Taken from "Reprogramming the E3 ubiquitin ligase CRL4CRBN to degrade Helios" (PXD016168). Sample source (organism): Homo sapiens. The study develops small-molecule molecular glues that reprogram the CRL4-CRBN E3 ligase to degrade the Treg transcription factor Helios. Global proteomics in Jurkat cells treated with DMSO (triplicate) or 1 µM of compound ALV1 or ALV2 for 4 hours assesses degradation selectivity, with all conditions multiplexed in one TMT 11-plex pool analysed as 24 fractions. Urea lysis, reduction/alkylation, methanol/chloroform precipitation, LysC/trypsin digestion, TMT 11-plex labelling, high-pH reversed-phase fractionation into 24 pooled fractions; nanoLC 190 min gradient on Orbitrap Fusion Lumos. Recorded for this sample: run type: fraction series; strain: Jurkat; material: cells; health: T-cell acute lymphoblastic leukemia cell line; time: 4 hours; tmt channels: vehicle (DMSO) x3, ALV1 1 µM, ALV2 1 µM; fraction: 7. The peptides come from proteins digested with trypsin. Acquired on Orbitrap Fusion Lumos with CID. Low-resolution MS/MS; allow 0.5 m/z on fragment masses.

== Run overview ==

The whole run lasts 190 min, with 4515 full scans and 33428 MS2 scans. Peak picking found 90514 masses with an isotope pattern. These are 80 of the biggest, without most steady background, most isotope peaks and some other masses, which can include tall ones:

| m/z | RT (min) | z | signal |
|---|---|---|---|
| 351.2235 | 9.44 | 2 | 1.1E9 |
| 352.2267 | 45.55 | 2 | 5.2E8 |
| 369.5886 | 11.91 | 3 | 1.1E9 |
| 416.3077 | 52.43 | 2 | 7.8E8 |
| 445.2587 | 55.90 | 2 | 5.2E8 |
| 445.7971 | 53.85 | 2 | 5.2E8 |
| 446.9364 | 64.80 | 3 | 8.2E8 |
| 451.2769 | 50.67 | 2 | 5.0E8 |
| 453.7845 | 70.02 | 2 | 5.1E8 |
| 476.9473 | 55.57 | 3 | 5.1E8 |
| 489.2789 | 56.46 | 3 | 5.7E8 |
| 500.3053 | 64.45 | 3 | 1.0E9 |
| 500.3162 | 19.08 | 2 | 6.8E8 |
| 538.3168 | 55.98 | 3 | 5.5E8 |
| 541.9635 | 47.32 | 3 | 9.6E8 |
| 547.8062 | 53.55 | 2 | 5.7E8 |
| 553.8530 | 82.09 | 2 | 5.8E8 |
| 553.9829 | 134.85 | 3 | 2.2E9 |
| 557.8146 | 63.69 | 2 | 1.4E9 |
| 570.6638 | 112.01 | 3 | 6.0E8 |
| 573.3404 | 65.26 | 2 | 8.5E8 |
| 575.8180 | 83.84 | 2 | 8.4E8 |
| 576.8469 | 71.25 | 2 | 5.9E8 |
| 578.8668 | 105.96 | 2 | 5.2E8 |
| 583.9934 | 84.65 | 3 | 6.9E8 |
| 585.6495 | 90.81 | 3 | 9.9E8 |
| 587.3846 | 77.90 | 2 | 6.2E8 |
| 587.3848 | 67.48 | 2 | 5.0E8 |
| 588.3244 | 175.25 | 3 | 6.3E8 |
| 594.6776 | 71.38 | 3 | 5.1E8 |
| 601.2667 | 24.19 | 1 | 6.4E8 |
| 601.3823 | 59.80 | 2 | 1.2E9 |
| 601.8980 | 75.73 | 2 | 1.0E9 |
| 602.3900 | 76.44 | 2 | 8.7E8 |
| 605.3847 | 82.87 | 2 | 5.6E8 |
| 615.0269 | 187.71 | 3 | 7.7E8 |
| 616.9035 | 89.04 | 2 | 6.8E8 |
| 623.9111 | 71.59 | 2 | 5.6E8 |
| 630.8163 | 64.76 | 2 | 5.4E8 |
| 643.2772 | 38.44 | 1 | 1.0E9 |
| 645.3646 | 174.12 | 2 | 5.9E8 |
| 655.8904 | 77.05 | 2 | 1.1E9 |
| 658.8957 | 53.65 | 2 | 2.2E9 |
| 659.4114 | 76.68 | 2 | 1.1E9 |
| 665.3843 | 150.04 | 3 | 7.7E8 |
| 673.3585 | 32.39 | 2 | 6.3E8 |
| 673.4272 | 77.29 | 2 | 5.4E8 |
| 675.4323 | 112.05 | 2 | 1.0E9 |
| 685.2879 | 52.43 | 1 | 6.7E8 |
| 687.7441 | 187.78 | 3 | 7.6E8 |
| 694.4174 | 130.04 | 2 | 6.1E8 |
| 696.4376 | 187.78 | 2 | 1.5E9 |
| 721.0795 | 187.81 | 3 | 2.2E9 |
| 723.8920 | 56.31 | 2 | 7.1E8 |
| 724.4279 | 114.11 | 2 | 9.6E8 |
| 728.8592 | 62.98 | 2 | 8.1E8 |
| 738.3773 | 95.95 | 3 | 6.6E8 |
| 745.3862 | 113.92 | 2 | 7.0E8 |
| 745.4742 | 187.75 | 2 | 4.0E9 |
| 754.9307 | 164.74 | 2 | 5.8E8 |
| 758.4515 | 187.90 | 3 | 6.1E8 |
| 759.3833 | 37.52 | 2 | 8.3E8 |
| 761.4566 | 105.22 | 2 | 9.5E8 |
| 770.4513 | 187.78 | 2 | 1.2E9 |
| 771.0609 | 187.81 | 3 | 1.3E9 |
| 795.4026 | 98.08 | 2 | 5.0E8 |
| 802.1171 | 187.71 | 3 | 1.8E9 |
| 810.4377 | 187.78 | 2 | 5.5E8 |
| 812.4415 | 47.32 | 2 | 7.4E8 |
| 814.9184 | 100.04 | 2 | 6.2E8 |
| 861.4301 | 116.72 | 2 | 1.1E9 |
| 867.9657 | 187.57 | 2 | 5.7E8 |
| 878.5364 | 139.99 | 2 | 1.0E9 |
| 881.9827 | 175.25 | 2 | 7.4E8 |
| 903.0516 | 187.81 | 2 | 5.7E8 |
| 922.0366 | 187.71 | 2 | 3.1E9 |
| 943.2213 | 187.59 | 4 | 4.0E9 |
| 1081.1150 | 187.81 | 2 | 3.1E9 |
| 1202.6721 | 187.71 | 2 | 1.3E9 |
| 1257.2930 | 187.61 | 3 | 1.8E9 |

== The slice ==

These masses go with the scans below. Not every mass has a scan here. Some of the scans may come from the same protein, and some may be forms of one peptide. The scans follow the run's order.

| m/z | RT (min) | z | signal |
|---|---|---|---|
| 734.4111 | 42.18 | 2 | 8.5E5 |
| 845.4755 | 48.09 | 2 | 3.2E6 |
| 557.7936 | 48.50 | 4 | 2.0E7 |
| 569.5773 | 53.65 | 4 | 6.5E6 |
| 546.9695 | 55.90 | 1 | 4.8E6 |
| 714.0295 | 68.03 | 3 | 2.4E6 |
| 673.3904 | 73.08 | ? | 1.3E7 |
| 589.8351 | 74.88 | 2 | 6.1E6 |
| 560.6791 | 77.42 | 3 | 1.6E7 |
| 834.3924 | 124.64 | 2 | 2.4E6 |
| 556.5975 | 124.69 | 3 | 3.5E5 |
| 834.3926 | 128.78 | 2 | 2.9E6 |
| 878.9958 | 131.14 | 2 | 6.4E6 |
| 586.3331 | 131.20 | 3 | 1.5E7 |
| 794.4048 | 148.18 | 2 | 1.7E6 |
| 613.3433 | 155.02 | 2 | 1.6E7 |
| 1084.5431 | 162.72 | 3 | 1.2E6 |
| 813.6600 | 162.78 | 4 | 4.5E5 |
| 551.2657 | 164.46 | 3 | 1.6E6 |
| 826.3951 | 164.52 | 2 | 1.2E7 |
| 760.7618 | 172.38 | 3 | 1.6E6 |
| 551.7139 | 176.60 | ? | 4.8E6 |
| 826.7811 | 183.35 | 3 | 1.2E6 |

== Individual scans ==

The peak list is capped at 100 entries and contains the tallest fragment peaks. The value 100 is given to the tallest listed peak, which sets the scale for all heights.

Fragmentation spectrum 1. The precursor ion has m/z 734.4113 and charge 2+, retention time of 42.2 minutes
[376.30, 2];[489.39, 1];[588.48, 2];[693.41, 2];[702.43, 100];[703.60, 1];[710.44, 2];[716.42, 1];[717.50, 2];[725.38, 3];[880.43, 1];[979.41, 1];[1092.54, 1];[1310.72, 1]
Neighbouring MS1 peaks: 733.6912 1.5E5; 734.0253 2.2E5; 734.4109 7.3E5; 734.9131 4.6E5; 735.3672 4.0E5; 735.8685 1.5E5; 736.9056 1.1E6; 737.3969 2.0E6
Sequences that fit:
* (+229.16)-SM(+15.99)ASEEVLK(+229.16) | 0.90
Fragment ions:
y1: 376.30
y2: 489.39
y3: 588.48
precursor-H2O 2+: 725.38
b6: 880.43
b7: 979.41
b8: 1092.54

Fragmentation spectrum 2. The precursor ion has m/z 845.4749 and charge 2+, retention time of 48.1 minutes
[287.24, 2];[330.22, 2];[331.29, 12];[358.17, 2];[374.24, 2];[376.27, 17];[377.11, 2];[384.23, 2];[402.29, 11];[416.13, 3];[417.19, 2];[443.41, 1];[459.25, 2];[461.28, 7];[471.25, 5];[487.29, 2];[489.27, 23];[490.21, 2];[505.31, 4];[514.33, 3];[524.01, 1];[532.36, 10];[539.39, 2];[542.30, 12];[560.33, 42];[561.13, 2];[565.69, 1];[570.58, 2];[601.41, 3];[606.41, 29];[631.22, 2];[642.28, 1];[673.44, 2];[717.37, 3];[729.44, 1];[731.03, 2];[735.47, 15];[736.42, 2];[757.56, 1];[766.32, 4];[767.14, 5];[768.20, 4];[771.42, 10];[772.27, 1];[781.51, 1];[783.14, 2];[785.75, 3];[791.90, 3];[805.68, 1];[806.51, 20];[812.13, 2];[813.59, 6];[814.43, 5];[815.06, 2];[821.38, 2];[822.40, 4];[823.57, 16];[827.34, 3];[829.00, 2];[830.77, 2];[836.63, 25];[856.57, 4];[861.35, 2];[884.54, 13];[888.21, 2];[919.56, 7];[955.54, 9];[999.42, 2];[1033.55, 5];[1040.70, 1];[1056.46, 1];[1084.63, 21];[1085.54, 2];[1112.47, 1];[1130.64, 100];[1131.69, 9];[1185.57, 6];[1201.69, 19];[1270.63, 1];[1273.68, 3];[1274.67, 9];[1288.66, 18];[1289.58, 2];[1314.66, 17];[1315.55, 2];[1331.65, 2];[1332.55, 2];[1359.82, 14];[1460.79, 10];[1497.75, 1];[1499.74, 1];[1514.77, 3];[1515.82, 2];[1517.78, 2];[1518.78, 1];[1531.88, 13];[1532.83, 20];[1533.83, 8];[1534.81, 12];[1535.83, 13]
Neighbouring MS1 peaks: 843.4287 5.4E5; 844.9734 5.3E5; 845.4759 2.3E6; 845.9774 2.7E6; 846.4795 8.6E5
Sequences that fit:
* (+229.16)-TASAPNLAETEK(+229.16) | 0.99
Fragment ions:
b1: 331.29
y1: 376.27
y1 isotope: 377.11
b2-H2O: 384.23
b2: 402.29
a3: 461.28
b3-H2O: 471.25
y2-H2O: 487.29
b3: 489.27
b3 isotope: 490.21
y2: 505.31
a4: 532.36
b4-H2O: 542.30
b4: 560.33
b4 isotope: 561.13
y9 2+: 601.41
y3: 606.41
y4-H2O: 717.37
y4: 735.47
y4 isotope: 736.42
b6: 771.42
b6 isotope: 772.27
y5: 806.51
precursor-H2O 2+: 836.63
a7: 856.57
b7: 884.54
y6: 919.56
b8: 955.54
y7: 1033.55
b9: 1084.63
b9 isotope: 1085.54
y8: 1130.64
y8 isotope: 1131.69
b10: 1185.57
y9: 1201.69
y10: 1288.66
y10 isotope: 1289.58
b11: 1314.66
b11 isotope: 1315.55
y11: 1359.82

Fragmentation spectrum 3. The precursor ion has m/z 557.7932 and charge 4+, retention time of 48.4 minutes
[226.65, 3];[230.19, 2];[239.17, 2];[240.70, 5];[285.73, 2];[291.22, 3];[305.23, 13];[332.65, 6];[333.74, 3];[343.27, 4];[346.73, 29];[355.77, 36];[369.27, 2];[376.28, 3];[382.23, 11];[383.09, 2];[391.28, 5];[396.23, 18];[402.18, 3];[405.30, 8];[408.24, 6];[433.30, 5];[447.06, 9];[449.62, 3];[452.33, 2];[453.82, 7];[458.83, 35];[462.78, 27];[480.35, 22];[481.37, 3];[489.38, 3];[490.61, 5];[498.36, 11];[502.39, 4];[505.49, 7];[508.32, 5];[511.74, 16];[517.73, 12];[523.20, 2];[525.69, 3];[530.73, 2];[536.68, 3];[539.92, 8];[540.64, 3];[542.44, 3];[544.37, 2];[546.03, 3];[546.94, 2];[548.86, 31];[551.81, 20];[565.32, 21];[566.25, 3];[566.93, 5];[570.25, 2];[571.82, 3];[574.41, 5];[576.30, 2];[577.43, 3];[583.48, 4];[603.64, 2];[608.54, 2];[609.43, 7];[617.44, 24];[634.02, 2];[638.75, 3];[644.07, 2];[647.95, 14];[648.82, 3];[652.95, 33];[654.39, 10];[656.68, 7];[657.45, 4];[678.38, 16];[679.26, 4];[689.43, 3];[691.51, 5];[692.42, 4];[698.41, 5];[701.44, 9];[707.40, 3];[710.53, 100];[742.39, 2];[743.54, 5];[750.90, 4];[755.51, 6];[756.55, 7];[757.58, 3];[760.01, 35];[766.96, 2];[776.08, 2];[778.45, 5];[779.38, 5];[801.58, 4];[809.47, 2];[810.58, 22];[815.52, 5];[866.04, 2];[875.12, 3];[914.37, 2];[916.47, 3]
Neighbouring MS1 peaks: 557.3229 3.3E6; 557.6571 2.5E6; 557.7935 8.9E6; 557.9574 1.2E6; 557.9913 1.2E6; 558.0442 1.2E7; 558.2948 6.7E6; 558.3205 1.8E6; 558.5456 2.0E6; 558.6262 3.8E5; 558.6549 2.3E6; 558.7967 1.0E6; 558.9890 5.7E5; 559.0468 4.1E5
Sequences that fit:
* (+229.16)-LHETVDATSETHIYQVR | 0.99
Fragment ions:
b3 2+: 305.23
b1: 343.27
b4 2+: 355.77
y3: 402.18
b5 2+: 405.30
y7 2+: 458.83
b6 2+: 462.78
b2: 480.35
b2 isotope: 481.37
b7 2+: 498.36
b12 3+: 517.73
b8 2+: 548.86
y4: 565.32
y4 isotope: 566.25
b3: 609.43
y10 2+: 617.44
b10-H2O 2+: 647.95
y11 2+: 652.95
y5: 678.38
y5 isotope: 679.26
y12-H2O 2+: 701.44
y12 2+ or b4: 710.53
y13 2+: 760.01
y14 2+: 810.58
y6: 815.52
y7: 916.47

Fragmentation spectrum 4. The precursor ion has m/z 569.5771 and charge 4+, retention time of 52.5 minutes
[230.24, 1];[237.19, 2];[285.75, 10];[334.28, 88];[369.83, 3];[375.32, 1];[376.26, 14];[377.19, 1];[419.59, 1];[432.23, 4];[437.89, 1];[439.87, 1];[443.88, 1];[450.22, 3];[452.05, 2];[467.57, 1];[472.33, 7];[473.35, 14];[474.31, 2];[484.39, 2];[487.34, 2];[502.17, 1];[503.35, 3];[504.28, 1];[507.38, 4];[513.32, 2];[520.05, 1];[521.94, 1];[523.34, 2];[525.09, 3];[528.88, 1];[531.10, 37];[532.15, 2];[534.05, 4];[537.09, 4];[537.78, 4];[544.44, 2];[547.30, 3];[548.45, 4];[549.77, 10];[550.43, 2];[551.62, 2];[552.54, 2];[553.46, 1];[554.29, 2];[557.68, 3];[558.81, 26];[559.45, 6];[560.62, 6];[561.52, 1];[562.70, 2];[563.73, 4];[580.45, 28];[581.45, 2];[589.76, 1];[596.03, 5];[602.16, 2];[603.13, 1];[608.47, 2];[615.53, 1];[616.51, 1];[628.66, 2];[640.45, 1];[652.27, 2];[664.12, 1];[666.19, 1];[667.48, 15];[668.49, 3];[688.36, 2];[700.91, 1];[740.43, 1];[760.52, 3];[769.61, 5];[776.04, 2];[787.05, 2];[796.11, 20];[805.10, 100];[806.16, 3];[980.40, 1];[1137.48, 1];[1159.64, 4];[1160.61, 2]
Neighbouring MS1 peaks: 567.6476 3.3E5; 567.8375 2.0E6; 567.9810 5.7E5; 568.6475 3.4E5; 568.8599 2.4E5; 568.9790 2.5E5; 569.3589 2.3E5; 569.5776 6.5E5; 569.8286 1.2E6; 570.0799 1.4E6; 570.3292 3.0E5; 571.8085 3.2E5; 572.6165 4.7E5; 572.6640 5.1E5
Sequences that fit:
* NK(+229.16)PGPYSSVPPPSAPPPK(+229.16) | 0.99
Fragment ions:
y4 2+: 334.28
y5 2+: 369.83
y1: 376.26
y1 isotope: 377.19
b2: 472.33
y2: 473.35
y2 isotope: 474.31
b7 2+: 487.34
b8 2+: 531.10
y9-H2O 2+: 549.77
y9 2+: 558.81
b9 2+: 580.45
y4: 667.48
b13-H2O 2+: 760.52
b13 2+: 769.61
b14-H2O 2+: 796.11
b14 2+: 805.10
b9: 1159.64
b9 isotope: 1160.61

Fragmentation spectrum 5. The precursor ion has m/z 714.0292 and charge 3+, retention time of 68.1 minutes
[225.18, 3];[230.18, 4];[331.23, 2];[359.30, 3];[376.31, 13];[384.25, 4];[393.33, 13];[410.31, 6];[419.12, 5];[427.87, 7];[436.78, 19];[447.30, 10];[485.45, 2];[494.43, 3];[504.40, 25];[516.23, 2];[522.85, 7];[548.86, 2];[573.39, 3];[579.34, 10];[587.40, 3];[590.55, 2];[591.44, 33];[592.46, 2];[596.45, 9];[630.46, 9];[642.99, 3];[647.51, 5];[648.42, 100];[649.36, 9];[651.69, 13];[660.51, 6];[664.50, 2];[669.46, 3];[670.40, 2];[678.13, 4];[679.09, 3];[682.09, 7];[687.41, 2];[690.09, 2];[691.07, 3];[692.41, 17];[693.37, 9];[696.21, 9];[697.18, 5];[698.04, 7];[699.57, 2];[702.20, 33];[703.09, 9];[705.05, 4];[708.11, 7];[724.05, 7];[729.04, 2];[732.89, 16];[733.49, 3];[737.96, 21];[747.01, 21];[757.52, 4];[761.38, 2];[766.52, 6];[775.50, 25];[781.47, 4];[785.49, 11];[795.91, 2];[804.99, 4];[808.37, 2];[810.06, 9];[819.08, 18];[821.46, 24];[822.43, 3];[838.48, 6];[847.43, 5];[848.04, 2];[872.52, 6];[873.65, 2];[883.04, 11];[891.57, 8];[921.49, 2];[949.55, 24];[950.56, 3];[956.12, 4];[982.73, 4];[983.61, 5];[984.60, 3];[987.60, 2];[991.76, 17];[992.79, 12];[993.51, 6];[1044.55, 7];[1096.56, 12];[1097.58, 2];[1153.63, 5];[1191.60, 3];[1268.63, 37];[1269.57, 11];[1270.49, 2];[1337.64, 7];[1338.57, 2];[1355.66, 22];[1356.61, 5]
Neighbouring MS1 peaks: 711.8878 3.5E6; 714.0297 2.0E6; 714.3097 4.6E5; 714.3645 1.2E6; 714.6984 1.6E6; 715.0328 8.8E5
Sequences that fit:
* (+229.16)-EGYLEQFGDSHGSGAK(+229.16) | 0.99
Fragment ions:
a1: 331.23
y1: 376.31
y6 2+: 393.33
y7 2+: 436.78
y2: 447.30
y8 2+: 494.43
y3: 504.40
y9 2+: 522.85
y4-H2O: 573.39
b3: 579.34
y4: 591.44
y4 isotope: 592.46
y10 2+: 596.45
y5-H2O: 630.46
y5: 648.42
y5 isotope: 649.36
y11 2+: 660.51
b4: 692.41
b4 isotope: 693.37
b11-H2O 2+: 737.96
b11 2+: 747.01
b12 2+: 775.50
y13 2+: 781.47
y6: 785.49
b13-H2O 2+: 810.06
b13 2+: 819.08
b5: 821.46
b5 isotope: 822.43
b14 2+: 847.43
y7: 872.52
y7 isotope: 873.65
b15 2+: 883.04
y15 2+: 891.57
a6: 921.49
b6: 949.55
b6 isotope: 950.56
y8: 987.60
y9: 1044.55
b7: 1096.56
b7 isotope: 1097.58
b8: 1153.63
y10: 1191.60
b9: 1268.63
b9 isotope: 1269.57
b10-H2O: 1337.64
b10-H2O isotope: 1338.57
b10: 1355.66
b10 isotope: 1356.61

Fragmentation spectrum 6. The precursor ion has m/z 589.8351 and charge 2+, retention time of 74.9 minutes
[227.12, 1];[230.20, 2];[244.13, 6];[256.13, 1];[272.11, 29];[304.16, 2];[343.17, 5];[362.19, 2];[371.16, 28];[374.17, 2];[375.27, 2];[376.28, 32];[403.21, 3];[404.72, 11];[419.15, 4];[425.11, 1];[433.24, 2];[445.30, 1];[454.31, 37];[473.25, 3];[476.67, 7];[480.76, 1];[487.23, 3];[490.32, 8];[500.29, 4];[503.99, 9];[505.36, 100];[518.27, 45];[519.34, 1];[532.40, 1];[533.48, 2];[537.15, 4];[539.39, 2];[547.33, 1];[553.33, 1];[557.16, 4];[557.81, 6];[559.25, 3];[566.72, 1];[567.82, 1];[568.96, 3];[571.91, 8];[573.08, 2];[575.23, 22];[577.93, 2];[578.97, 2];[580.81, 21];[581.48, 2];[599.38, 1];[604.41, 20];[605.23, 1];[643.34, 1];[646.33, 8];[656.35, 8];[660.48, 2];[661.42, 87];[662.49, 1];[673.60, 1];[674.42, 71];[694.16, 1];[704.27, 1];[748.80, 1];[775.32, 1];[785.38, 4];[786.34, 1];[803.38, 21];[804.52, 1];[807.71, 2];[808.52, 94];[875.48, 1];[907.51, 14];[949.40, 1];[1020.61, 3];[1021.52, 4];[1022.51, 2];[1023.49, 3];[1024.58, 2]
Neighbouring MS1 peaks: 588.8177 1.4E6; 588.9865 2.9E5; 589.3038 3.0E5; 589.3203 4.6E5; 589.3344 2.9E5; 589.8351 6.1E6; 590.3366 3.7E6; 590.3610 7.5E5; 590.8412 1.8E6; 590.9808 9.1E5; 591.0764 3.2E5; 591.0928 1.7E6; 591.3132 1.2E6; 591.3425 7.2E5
Sequences that fit:
* DGVVFGVEK(+229.16) | 0.99
Fragment ions:
a3: 244.13
b3: 272.11
a4: 343.17
b4: 371.16
y1: 376.28
y5 2+: 404.72
y6 2+: 454.31
y2-H2O: 487.23
a5: 490.32
b5-H2O: 500.29
y7 2+: 503.99
y2: 505.36
b5: 518.27
b5 isotope: 519.34
b6: 575.23
precursor-H2O 2+: 580.81
y3: 604.41
y3 isotope: 605.23
a7: 646.33
b7-H2O: 656.35
y4: 661.42
y4 isotope: 662.49
b7: 674.42
b8-H2O: 785.38
b8-H2O isotope: 786.34
b8: 803.38
b8 isotope: 804.52
y5: 808.52
y6: 907.51

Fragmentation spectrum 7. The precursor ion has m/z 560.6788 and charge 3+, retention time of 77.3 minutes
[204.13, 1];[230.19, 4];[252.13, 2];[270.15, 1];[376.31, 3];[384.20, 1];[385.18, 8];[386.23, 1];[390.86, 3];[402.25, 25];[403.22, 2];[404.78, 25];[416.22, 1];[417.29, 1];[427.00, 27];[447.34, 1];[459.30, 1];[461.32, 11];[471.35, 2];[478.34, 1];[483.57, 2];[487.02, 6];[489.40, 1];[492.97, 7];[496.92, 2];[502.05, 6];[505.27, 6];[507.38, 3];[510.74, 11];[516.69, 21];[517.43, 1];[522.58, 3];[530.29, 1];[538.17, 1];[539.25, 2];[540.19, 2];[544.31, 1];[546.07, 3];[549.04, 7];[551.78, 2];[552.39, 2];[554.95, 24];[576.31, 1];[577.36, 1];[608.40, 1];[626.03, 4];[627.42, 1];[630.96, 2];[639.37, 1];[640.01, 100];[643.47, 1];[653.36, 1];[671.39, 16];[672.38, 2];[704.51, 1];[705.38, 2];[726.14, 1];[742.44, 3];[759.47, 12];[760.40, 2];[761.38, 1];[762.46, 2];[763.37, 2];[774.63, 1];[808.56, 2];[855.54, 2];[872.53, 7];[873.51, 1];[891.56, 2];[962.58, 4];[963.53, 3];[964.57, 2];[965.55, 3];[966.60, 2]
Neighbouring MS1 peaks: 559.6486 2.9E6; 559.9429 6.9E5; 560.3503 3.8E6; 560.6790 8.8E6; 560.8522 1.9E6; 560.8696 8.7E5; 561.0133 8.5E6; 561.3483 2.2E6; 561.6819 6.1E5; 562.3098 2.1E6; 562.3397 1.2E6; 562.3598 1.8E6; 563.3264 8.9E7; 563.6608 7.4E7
Sequences that fit:
* (+229.16)-GIGTLHLK(+229.16)PTAN | 0.99
Fragment ions:
y4-NH3: 385.18
y4-NH3 isotope: 386.23
y4: 402.25
y4 isotope: 403.22
b6 2+: 404.78
b8 3+: 427.00
b7 2+: 461.32
y7 2+: 505.27
b11 3+: 516.69
precursor-H2O 3+: 554.95
b8-H2O 2+: 630.96
b8 2+: 640.01
b5: 671.39
b5 isotope: 672.38
y5-NH3: 742.44
y5: 759.47
y5 isotope: 760.40
b6: 808.56
y6: 872.53
y6 isotope: 873.51

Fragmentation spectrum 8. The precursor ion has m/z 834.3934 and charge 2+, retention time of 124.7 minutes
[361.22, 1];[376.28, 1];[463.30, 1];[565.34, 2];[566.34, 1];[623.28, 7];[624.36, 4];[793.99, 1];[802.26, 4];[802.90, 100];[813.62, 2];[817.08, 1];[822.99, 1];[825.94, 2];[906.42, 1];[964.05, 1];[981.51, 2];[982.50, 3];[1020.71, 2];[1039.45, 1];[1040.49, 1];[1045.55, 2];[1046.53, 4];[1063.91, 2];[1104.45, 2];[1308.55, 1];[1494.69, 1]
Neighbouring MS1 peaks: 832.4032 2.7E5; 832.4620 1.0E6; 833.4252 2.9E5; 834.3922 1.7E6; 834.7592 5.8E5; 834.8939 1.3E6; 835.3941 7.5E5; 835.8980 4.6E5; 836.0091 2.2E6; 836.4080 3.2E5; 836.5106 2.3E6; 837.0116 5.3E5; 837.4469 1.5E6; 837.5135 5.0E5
Sequences that fit:
* (+229.16)-MFDM(+15.99)GFEYQVR | 0.90
Fragment ions:
y4: 565.34
b3: 623.28
b3 isotope: 624.36

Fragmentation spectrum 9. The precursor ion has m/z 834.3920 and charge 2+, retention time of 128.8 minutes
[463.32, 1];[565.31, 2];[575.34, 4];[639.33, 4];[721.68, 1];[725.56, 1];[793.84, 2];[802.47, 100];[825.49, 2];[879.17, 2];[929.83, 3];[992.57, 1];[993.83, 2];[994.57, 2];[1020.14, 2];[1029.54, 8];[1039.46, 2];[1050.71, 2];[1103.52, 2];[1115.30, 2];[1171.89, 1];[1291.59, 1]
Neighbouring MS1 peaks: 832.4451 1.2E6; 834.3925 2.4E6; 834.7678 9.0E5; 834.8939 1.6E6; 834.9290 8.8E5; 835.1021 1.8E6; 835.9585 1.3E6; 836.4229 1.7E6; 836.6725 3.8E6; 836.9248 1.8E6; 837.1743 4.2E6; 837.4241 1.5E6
Sequences that fit:
* (+229.16)-M(+15.99)FDMGFEYQVR | 0.90
Fragment ions:
y4: 565.31
b3: 639.33
y8: 1029.54
b7: 1103.52

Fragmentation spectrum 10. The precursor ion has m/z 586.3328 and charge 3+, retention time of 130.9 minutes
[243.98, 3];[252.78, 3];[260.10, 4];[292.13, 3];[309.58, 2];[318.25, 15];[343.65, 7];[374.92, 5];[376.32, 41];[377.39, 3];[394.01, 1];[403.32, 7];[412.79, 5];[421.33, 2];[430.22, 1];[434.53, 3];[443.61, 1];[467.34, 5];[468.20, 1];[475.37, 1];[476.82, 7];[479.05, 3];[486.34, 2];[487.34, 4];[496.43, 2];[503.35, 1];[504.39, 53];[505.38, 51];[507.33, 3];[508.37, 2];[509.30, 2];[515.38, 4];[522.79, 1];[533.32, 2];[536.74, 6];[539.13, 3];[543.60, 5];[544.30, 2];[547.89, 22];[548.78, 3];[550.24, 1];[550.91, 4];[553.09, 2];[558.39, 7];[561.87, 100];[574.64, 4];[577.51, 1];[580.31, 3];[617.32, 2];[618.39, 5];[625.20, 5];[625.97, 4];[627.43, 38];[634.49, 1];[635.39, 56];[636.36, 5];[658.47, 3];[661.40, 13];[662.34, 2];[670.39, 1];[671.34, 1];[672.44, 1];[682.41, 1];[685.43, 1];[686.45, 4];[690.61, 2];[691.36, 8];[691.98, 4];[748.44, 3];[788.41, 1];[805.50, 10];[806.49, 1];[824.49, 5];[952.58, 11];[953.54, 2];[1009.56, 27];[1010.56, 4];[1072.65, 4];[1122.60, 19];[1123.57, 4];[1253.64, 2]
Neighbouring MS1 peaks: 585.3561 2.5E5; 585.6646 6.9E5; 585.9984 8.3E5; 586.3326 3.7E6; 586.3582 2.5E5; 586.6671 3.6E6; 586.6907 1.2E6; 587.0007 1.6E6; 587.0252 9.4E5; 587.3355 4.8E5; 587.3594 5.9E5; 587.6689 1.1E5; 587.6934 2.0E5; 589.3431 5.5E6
Sequences that fit:
* (+229.16)-VGFQYQGIMQK(+229.16) | 0.99
Fragment ions:
y2 2+: 252.78
y3 2+: 318.25
y1: 376.32
y1 isotope: 377.39
y5 2+: 403.32
b5 2+: 412.79
y6 2+: 467.34
b6 2+: 476.82
y2-NH3: 487.34
y2: 504.39
b3-H2O: 515.38
b8 2+: 561.87
b9 2+: 627.43
y3: 635.39
y3 isotope: 636.36
b4: 661.40
b4 isotope: 662.34
y9 2+: 686.45
b10 2+: 691.36
y4: 748.44
y5: 805.50
b5: 824.49
b6: 952.58
b6 isotope: 953.54
b7: 1009.56
b7 isotope: 1010.56
b8: 1122.60
b8 isotope: 1123.57
b9: 1253.64

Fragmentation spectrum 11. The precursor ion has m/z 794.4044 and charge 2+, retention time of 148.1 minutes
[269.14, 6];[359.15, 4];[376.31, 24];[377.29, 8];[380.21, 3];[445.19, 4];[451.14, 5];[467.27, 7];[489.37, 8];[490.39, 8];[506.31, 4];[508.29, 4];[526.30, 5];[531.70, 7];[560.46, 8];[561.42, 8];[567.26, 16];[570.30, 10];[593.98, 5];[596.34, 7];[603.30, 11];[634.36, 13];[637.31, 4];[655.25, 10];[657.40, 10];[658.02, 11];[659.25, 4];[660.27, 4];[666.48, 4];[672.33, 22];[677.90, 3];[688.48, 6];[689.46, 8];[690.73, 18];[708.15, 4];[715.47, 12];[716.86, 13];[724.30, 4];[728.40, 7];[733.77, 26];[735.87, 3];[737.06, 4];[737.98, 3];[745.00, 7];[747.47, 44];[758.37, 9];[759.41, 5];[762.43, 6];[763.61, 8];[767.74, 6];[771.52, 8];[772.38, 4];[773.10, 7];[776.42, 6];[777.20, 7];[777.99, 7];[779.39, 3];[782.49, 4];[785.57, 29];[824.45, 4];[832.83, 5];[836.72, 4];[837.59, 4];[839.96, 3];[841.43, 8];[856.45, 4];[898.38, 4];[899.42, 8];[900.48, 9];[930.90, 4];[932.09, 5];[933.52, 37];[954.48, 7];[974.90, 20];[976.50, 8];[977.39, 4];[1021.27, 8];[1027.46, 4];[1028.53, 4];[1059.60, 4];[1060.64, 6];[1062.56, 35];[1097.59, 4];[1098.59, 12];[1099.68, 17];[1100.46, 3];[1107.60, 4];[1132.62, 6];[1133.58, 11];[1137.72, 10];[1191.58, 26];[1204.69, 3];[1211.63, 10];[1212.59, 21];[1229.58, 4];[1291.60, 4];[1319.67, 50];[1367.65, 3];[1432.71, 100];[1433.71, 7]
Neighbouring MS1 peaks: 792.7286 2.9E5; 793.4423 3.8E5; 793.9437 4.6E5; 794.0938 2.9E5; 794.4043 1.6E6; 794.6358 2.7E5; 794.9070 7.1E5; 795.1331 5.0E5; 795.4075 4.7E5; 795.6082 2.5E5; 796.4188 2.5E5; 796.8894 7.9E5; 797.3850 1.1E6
Sequences that fit:
* (+229.16)-EFQLWEEQLH | 0.99
Fragment ions:
y2: 269.14
b1: 359.15
y3-NH3: 380.21
b2: 506.31
y4-H2O: 508.29
y4: 526.30
b3: 634.36
y5-H2O: 637.31
y5: 655.25
b4: 747.47
precursor-H2O 2+: 785.57
y6-NH3: 824.45
y6: 841.43
b5: 933.52
y7: 954.48
b6: 1062.56
b7: 1191.58
y9-H2O: 1211.63
y9-NH3: 1212.59
y9: 1229.58
b8: 1319.67
b9: 1432.71
b9 isotope: 1433.71

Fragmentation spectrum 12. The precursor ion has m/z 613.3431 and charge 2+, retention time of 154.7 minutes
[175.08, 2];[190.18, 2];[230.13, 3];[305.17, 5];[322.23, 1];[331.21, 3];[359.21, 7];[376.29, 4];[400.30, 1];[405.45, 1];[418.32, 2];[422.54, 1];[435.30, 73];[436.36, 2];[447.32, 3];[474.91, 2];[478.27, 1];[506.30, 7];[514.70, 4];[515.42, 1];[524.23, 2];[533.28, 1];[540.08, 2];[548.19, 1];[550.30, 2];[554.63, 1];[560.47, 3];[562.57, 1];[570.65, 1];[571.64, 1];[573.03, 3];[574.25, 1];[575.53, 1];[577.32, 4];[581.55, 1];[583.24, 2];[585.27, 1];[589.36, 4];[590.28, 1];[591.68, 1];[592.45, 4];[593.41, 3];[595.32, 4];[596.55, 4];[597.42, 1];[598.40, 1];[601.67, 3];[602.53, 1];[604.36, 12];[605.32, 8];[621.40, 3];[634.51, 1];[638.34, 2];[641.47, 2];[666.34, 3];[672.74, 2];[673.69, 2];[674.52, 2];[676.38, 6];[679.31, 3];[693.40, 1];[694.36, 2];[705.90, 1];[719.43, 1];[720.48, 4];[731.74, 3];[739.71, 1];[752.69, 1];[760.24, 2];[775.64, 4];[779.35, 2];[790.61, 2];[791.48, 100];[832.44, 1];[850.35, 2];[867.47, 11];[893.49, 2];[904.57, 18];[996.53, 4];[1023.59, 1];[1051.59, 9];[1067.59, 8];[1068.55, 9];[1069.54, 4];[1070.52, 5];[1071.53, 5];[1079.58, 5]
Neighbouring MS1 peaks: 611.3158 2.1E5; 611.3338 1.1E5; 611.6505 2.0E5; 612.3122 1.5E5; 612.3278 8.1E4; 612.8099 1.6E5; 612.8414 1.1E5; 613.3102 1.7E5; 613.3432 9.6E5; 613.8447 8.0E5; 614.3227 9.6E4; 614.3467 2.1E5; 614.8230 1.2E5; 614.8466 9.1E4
Sequences that fit:
* (+229.16)-EFVADIFR | 0.99
Fragment ions:
y2-NH3: 305.17
a1: 331.21
b1: 359.21
y3: 435.30
y3 isotope: 436.36
b2: 506.30
y4: 550.30
a3: 577.32
y5: 621.40
b4: 676.38
y6: 720.48
b5: 791.48
y7: 867.47
b6: 904.57
b7: 1051.59

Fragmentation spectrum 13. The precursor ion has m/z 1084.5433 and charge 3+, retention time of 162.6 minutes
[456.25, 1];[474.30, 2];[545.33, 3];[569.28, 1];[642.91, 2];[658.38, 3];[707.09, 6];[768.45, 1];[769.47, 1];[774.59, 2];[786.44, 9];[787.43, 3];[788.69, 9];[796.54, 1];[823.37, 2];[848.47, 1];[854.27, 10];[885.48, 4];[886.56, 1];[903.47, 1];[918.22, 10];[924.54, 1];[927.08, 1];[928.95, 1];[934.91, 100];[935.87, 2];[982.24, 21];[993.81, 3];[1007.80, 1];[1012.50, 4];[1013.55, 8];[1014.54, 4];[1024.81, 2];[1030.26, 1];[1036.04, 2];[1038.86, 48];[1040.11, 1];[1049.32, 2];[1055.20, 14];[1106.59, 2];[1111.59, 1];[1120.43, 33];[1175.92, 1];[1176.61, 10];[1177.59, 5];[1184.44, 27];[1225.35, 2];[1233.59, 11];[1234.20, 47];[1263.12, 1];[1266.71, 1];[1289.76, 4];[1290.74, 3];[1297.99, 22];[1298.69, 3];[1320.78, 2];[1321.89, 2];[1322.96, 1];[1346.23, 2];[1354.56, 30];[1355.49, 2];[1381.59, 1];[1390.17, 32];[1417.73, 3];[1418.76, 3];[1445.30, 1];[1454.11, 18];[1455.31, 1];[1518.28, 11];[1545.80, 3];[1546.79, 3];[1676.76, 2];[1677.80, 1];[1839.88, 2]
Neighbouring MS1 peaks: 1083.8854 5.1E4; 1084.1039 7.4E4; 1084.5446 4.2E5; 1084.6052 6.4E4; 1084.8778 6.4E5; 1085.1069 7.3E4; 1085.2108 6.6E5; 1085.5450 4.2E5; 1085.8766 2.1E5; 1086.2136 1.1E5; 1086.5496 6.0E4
Sequences that fit:
* (+229.16)-QLQEQHYQQYMQQLYQVQLAQQQA | 0.99
Fragment ions:
y5: 545.33
b8 2+: 642.91
y6: 658.38
b9 2+: 707.09
y7: 786.44
y7 isotope: 787.43
b10 2+: 788.69
b11 2+: 854.27
y8: 885.48
y8 isotope: 886.56
b12 2+: 918.22
b13 2+: 982.24
y9: 1013.55
y9 isotope: 1014.54
b14 2+: 1038.86
b15 2+: 1120.43
y10: 1176.61
y10 isotope: 1177.59
b16 2+: 1184.44
b17 2+: 1233.59
y11: 1289.76
y11 isotope: 1290.74
b18 2+: 1297.99
b19 2+: 1354.56
b20 2+: 1390.17
y12: 1417.73
y12 isotope: 1418.76
b21 2+: 1454.11
y13: 1545.80
y13 isotope: 1546.79
y15: 1839.88

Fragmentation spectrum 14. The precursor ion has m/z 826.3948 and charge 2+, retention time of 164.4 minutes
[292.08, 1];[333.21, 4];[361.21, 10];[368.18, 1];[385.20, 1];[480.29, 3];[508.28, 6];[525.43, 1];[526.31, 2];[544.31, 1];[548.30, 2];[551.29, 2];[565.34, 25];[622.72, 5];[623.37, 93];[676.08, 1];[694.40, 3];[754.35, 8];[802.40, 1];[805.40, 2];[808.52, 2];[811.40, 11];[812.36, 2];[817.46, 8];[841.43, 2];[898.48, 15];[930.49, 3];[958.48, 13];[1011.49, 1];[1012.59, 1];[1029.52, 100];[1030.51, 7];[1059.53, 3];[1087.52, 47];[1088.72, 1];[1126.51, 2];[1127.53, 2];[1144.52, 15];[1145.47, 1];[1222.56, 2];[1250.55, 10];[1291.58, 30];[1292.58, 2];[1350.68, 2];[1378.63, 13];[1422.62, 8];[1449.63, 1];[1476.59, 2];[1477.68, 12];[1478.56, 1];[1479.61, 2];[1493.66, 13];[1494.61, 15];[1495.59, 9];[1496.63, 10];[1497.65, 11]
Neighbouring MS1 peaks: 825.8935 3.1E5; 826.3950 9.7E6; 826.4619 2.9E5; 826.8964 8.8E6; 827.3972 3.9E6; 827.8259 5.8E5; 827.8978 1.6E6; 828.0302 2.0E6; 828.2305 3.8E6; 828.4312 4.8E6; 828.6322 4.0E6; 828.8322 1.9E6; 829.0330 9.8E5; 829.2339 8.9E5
Against scan 9, this peptide measures about 15.99 Da lighter. Shared peaks include that scan's y4 and y8. Shifted by that mass: that scan's b3 to 623.37, b7 to 1087.52.
Sequences that fit:
* (+229.16)-MFDMGFEYQVR | 0.99
Fragment ions:
a1: 333.21
b1: 361.21
a2: 480.29
b2: 508.28
y4-NH3: 548.30
y4: 565.34
b3: 623.37
y5: 694.40
b4: 754.35
b5: 811.40
b5 isotope: 812.36
precursor-H2O 2+: 817.46
y6: 841.43
y7: 898.48
a6: 930.49
b6: 958.48
y8-H2O: 1011.49
y8: 1029.52
y8 isotope: 1030.51
a7: 1059.53
b7: 1087.52
y9-H2O: 1126.51
y9: 1144.52
y9 isotope: 1145.47
b8: 1250.55
y10: 1291.58
y10 isotope: 1292.58
b9: 1378.63
b10: 1477.68
b10 isotope: 1478.56

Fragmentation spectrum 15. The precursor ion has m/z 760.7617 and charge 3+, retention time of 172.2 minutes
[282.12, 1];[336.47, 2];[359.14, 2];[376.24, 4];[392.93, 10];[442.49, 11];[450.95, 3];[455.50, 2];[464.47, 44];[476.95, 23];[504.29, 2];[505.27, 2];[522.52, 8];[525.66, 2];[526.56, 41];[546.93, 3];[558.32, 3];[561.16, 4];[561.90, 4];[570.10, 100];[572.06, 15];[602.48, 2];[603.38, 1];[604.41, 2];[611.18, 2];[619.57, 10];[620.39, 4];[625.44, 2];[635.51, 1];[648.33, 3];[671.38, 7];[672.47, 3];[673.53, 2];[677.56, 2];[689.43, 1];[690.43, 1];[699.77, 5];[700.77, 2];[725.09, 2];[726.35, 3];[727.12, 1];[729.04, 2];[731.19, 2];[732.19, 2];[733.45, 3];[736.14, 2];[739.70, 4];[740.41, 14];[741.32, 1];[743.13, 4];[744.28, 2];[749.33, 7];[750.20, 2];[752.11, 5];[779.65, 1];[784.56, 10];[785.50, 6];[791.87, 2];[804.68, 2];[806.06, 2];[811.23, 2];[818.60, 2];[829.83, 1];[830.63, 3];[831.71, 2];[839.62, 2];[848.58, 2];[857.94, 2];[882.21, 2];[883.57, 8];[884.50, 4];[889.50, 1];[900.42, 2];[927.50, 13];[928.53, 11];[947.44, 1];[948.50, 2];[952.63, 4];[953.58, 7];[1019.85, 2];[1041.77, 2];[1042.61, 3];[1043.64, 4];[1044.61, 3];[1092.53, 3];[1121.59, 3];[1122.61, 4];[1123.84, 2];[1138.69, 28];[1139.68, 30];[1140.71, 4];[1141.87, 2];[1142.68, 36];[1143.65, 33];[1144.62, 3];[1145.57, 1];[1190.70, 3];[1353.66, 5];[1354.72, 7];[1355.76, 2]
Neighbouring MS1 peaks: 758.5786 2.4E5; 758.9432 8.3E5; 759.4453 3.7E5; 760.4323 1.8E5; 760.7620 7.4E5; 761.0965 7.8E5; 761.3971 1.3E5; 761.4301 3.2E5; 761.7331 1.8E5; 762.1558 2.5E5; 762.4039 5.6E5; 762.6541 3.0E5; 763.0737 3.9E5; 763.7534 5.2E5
Sequences that fit:
* (+229.16)-N(+0.98)NVLIVC(+57.02)VPNPPIDEK(+229.16) | 0.50
* (+229.16)-NN(+0.98)VLIVC(+57.02)VPNPPIDEK(+229.16) | 0.45
Fragment ions (top candidate):
y1: 376.24
b5 2+: 392.93
b6 2+: 442.49
y6 2+: 464.47
y2: 505.27
b3: 558.32
y8 2+: 570.10
b8 2+: 572.06
y9 2+: 619.57
b4: 671.38
b4 isotope: 672.47
b10 2+: 677.56
y4: 733.45
b5: 784.56
b5 isotope: 785.50
y5: 830.63
b6: 883.57
b6 isotope: 884.50
y6: 927.50
b7: 1043.64
b7 isotope: 1044.61
y8-NH3: 1121.59
y8: 1138.69
b8: 1142.68

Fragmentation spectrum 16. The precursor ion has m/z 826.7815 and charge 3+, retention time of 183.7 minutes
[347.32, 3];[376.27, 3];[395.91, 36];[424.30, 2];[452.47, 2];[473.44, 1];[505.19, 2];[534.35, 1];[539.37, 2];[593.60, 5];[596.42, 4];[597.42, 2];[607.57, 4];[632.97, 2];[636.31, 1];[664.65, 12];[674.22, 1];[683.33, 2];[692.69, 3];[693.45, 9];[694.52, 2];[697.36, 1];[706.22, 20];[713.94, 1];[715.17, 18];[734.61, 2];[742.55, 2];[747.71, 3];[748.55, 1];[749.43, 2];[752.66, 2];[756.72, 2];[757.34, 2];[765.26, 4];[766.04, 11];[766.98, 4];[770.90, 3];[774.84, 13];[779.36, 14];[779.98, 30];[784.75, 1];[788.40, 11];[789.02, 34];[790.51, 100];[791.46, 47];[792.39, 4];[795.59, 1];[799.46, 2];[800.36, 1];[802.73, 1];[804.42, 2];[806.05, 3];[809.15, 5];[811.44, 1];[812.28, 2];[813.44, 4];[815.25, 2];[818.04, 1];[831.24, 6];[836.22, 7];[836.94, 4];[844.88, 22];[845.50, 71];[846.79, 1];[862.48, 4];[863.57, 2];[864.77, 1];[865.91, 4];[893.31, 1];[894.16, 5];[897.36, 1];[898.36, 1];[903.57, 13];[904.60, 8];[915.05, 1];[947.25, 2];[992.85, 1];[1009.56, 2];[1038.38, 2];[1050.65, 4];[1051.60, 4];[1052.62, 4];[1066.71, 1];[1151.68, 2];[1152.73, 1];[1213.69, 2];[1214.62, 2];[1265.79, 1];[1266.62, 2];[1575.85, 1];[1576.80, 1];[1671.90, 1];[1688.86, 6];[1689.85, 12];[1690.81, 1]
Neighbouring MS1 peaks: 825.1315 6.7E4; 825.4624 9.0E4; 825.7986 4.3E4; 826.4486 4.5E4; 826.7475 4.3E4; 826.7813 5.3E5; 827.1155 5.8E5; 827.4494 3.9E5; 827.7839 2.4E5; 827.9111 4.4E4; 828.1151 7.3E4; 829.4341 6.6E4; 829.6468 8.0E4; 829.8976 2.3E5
Sequences that fit:
* (+229.16)-GHPDLIM(+15.99)GFNTFLPPGYK(+229.16) | 0.99
Fragment ions:
y4 2+: 347.32
y1: 376.27
y5 2+: 395.91
b2: 424.30
y6 2+: 452.47
y2: 539.37
y3: 596.42
b9 2+: 607.57
b10 2+: 664.65
y4: 693.45
y4 isotope: 694.52
b11-H2O 2+ or b11-NH3 2+: 706.22
b11 2+: 715.17
b5: 749.43
b12-H2O 2+: 779.36
b12 2+: 788.40
y5: 790.51
y5 isotope: 791.46
y12 2+: 809.15
b13 2+: 844.88
b6: 862.48
b6 isotope: 863.57
y6: 903.57
y6 isotope: 904.60
y7: 1050.65
b9: 1213.69
b9 isotope: 1214.62
b13: 1688.86

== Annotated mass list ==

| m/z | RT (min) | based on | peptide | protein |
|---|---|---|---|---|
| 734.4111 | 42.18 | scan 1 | (+229.16)-SM(+15.99)ASEEVLK(+229.16) | NUP50 |
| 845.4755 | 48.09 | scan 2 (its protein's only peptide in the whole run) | (+229.16)-TASAPNLAETEK(+229.16) | PPFIBP1 (rests on one peptide) |
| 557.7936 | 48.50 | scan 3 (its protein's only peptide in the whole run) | (+229.16)-LHETVDATSETHIYQVR | CPSF2 (rests on one peptide) |
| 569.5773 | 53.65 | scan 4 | NK(+229.16)PGPYSSVPPPSAPPPK(+229.16) | NOLC1 |
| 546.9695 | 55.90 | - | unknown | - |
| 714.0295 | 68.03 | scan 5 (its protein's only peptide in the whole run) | (+229.16)-EGYLEQFGDSHGSGAK(+229.16) | ZC3H6 (rests on one peptide) |
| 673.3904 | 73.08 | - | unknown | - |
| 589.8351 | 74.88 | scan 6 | DGVVFGVEK(+229.16) | PSMA3 |
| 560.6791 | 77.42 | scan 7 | (+229.16)-GIGTLHLK(+229.16)PTAN | NUP50 |
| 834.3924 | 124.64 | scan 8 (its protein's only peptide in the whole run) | (+229.16)-MFDM(+15.99)GFEYQVR | DDX42 (rests on one peptide) |
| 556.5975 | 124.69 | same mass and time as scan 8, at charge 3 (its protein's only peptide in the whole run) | (+229.16)-MFDM(+15.99)GFEYQVR | DDX42 (rests on one peptide) |
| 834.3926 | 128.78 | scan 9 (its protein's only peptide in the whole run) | (+229.16)-M(+15.99)FDMGFEYQVR | DDX42 (rests on one peptide) |
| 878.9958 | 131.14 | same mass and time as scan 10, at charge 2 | (+229.16)-VGFQYQGIMQK(+229.16) | YLPM1 |
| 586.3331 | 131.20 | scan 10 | (+229.16)-VGFQYQGIMQK(+229.16) | YLPM1 |
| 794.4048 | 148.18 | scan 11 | (+229.16)-EFQLWEEQLH | YLPM1 |
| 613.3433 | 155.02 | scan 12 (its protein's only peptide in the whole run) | (+229.16)-EFVADIFR | DCAF15 (rests on one peptide) |
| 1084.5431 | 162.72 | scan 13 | (+229.16)-QLQEQHYQQYMQQLYQVQLAQQQA | ACBD3 |
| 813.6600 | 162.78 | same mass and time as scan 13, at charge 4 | (+229.16)-QLQEQHYQQYMQQLYQVQLAQQQA | ACBD3 |
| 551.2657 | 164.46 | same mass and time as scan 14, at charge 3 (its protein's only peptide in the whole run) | (+229.16)-MFDMGFEYQVR | DDX42 (rests on one peptide) |
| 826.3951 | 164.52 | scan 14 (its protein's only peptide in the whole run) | (+229.16)-MFDMGFEYQVR | DDX42 (rests on one peptide) |
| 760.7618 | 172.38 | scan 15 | (+229.16)-N(+0.98)NVLIVC(+57.02)VPNPPIDEK(+229.16) (site uncertain) | NUP50 |
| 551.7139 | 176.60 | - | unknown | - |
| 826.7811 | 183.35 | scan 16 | (+229.16)-GHPDLIM(+15.99)GFNTFLPPGYK(+229.16) | SIN3A |

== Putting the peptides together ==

- Scans 1, 7 and 15: 3 peptides of Nuclear pore complex protein Nup50 (NUP50, Q9UKX7). These scans cover residues 28-36, 377-388 and 422-437 of its 468 residues.
- Scans 10 and 11: 2 peptides of YLP motif-containing protein 1 (YLPM1, P49750). These scans cover residues 398-408 and 458-467 of its 2146 residues.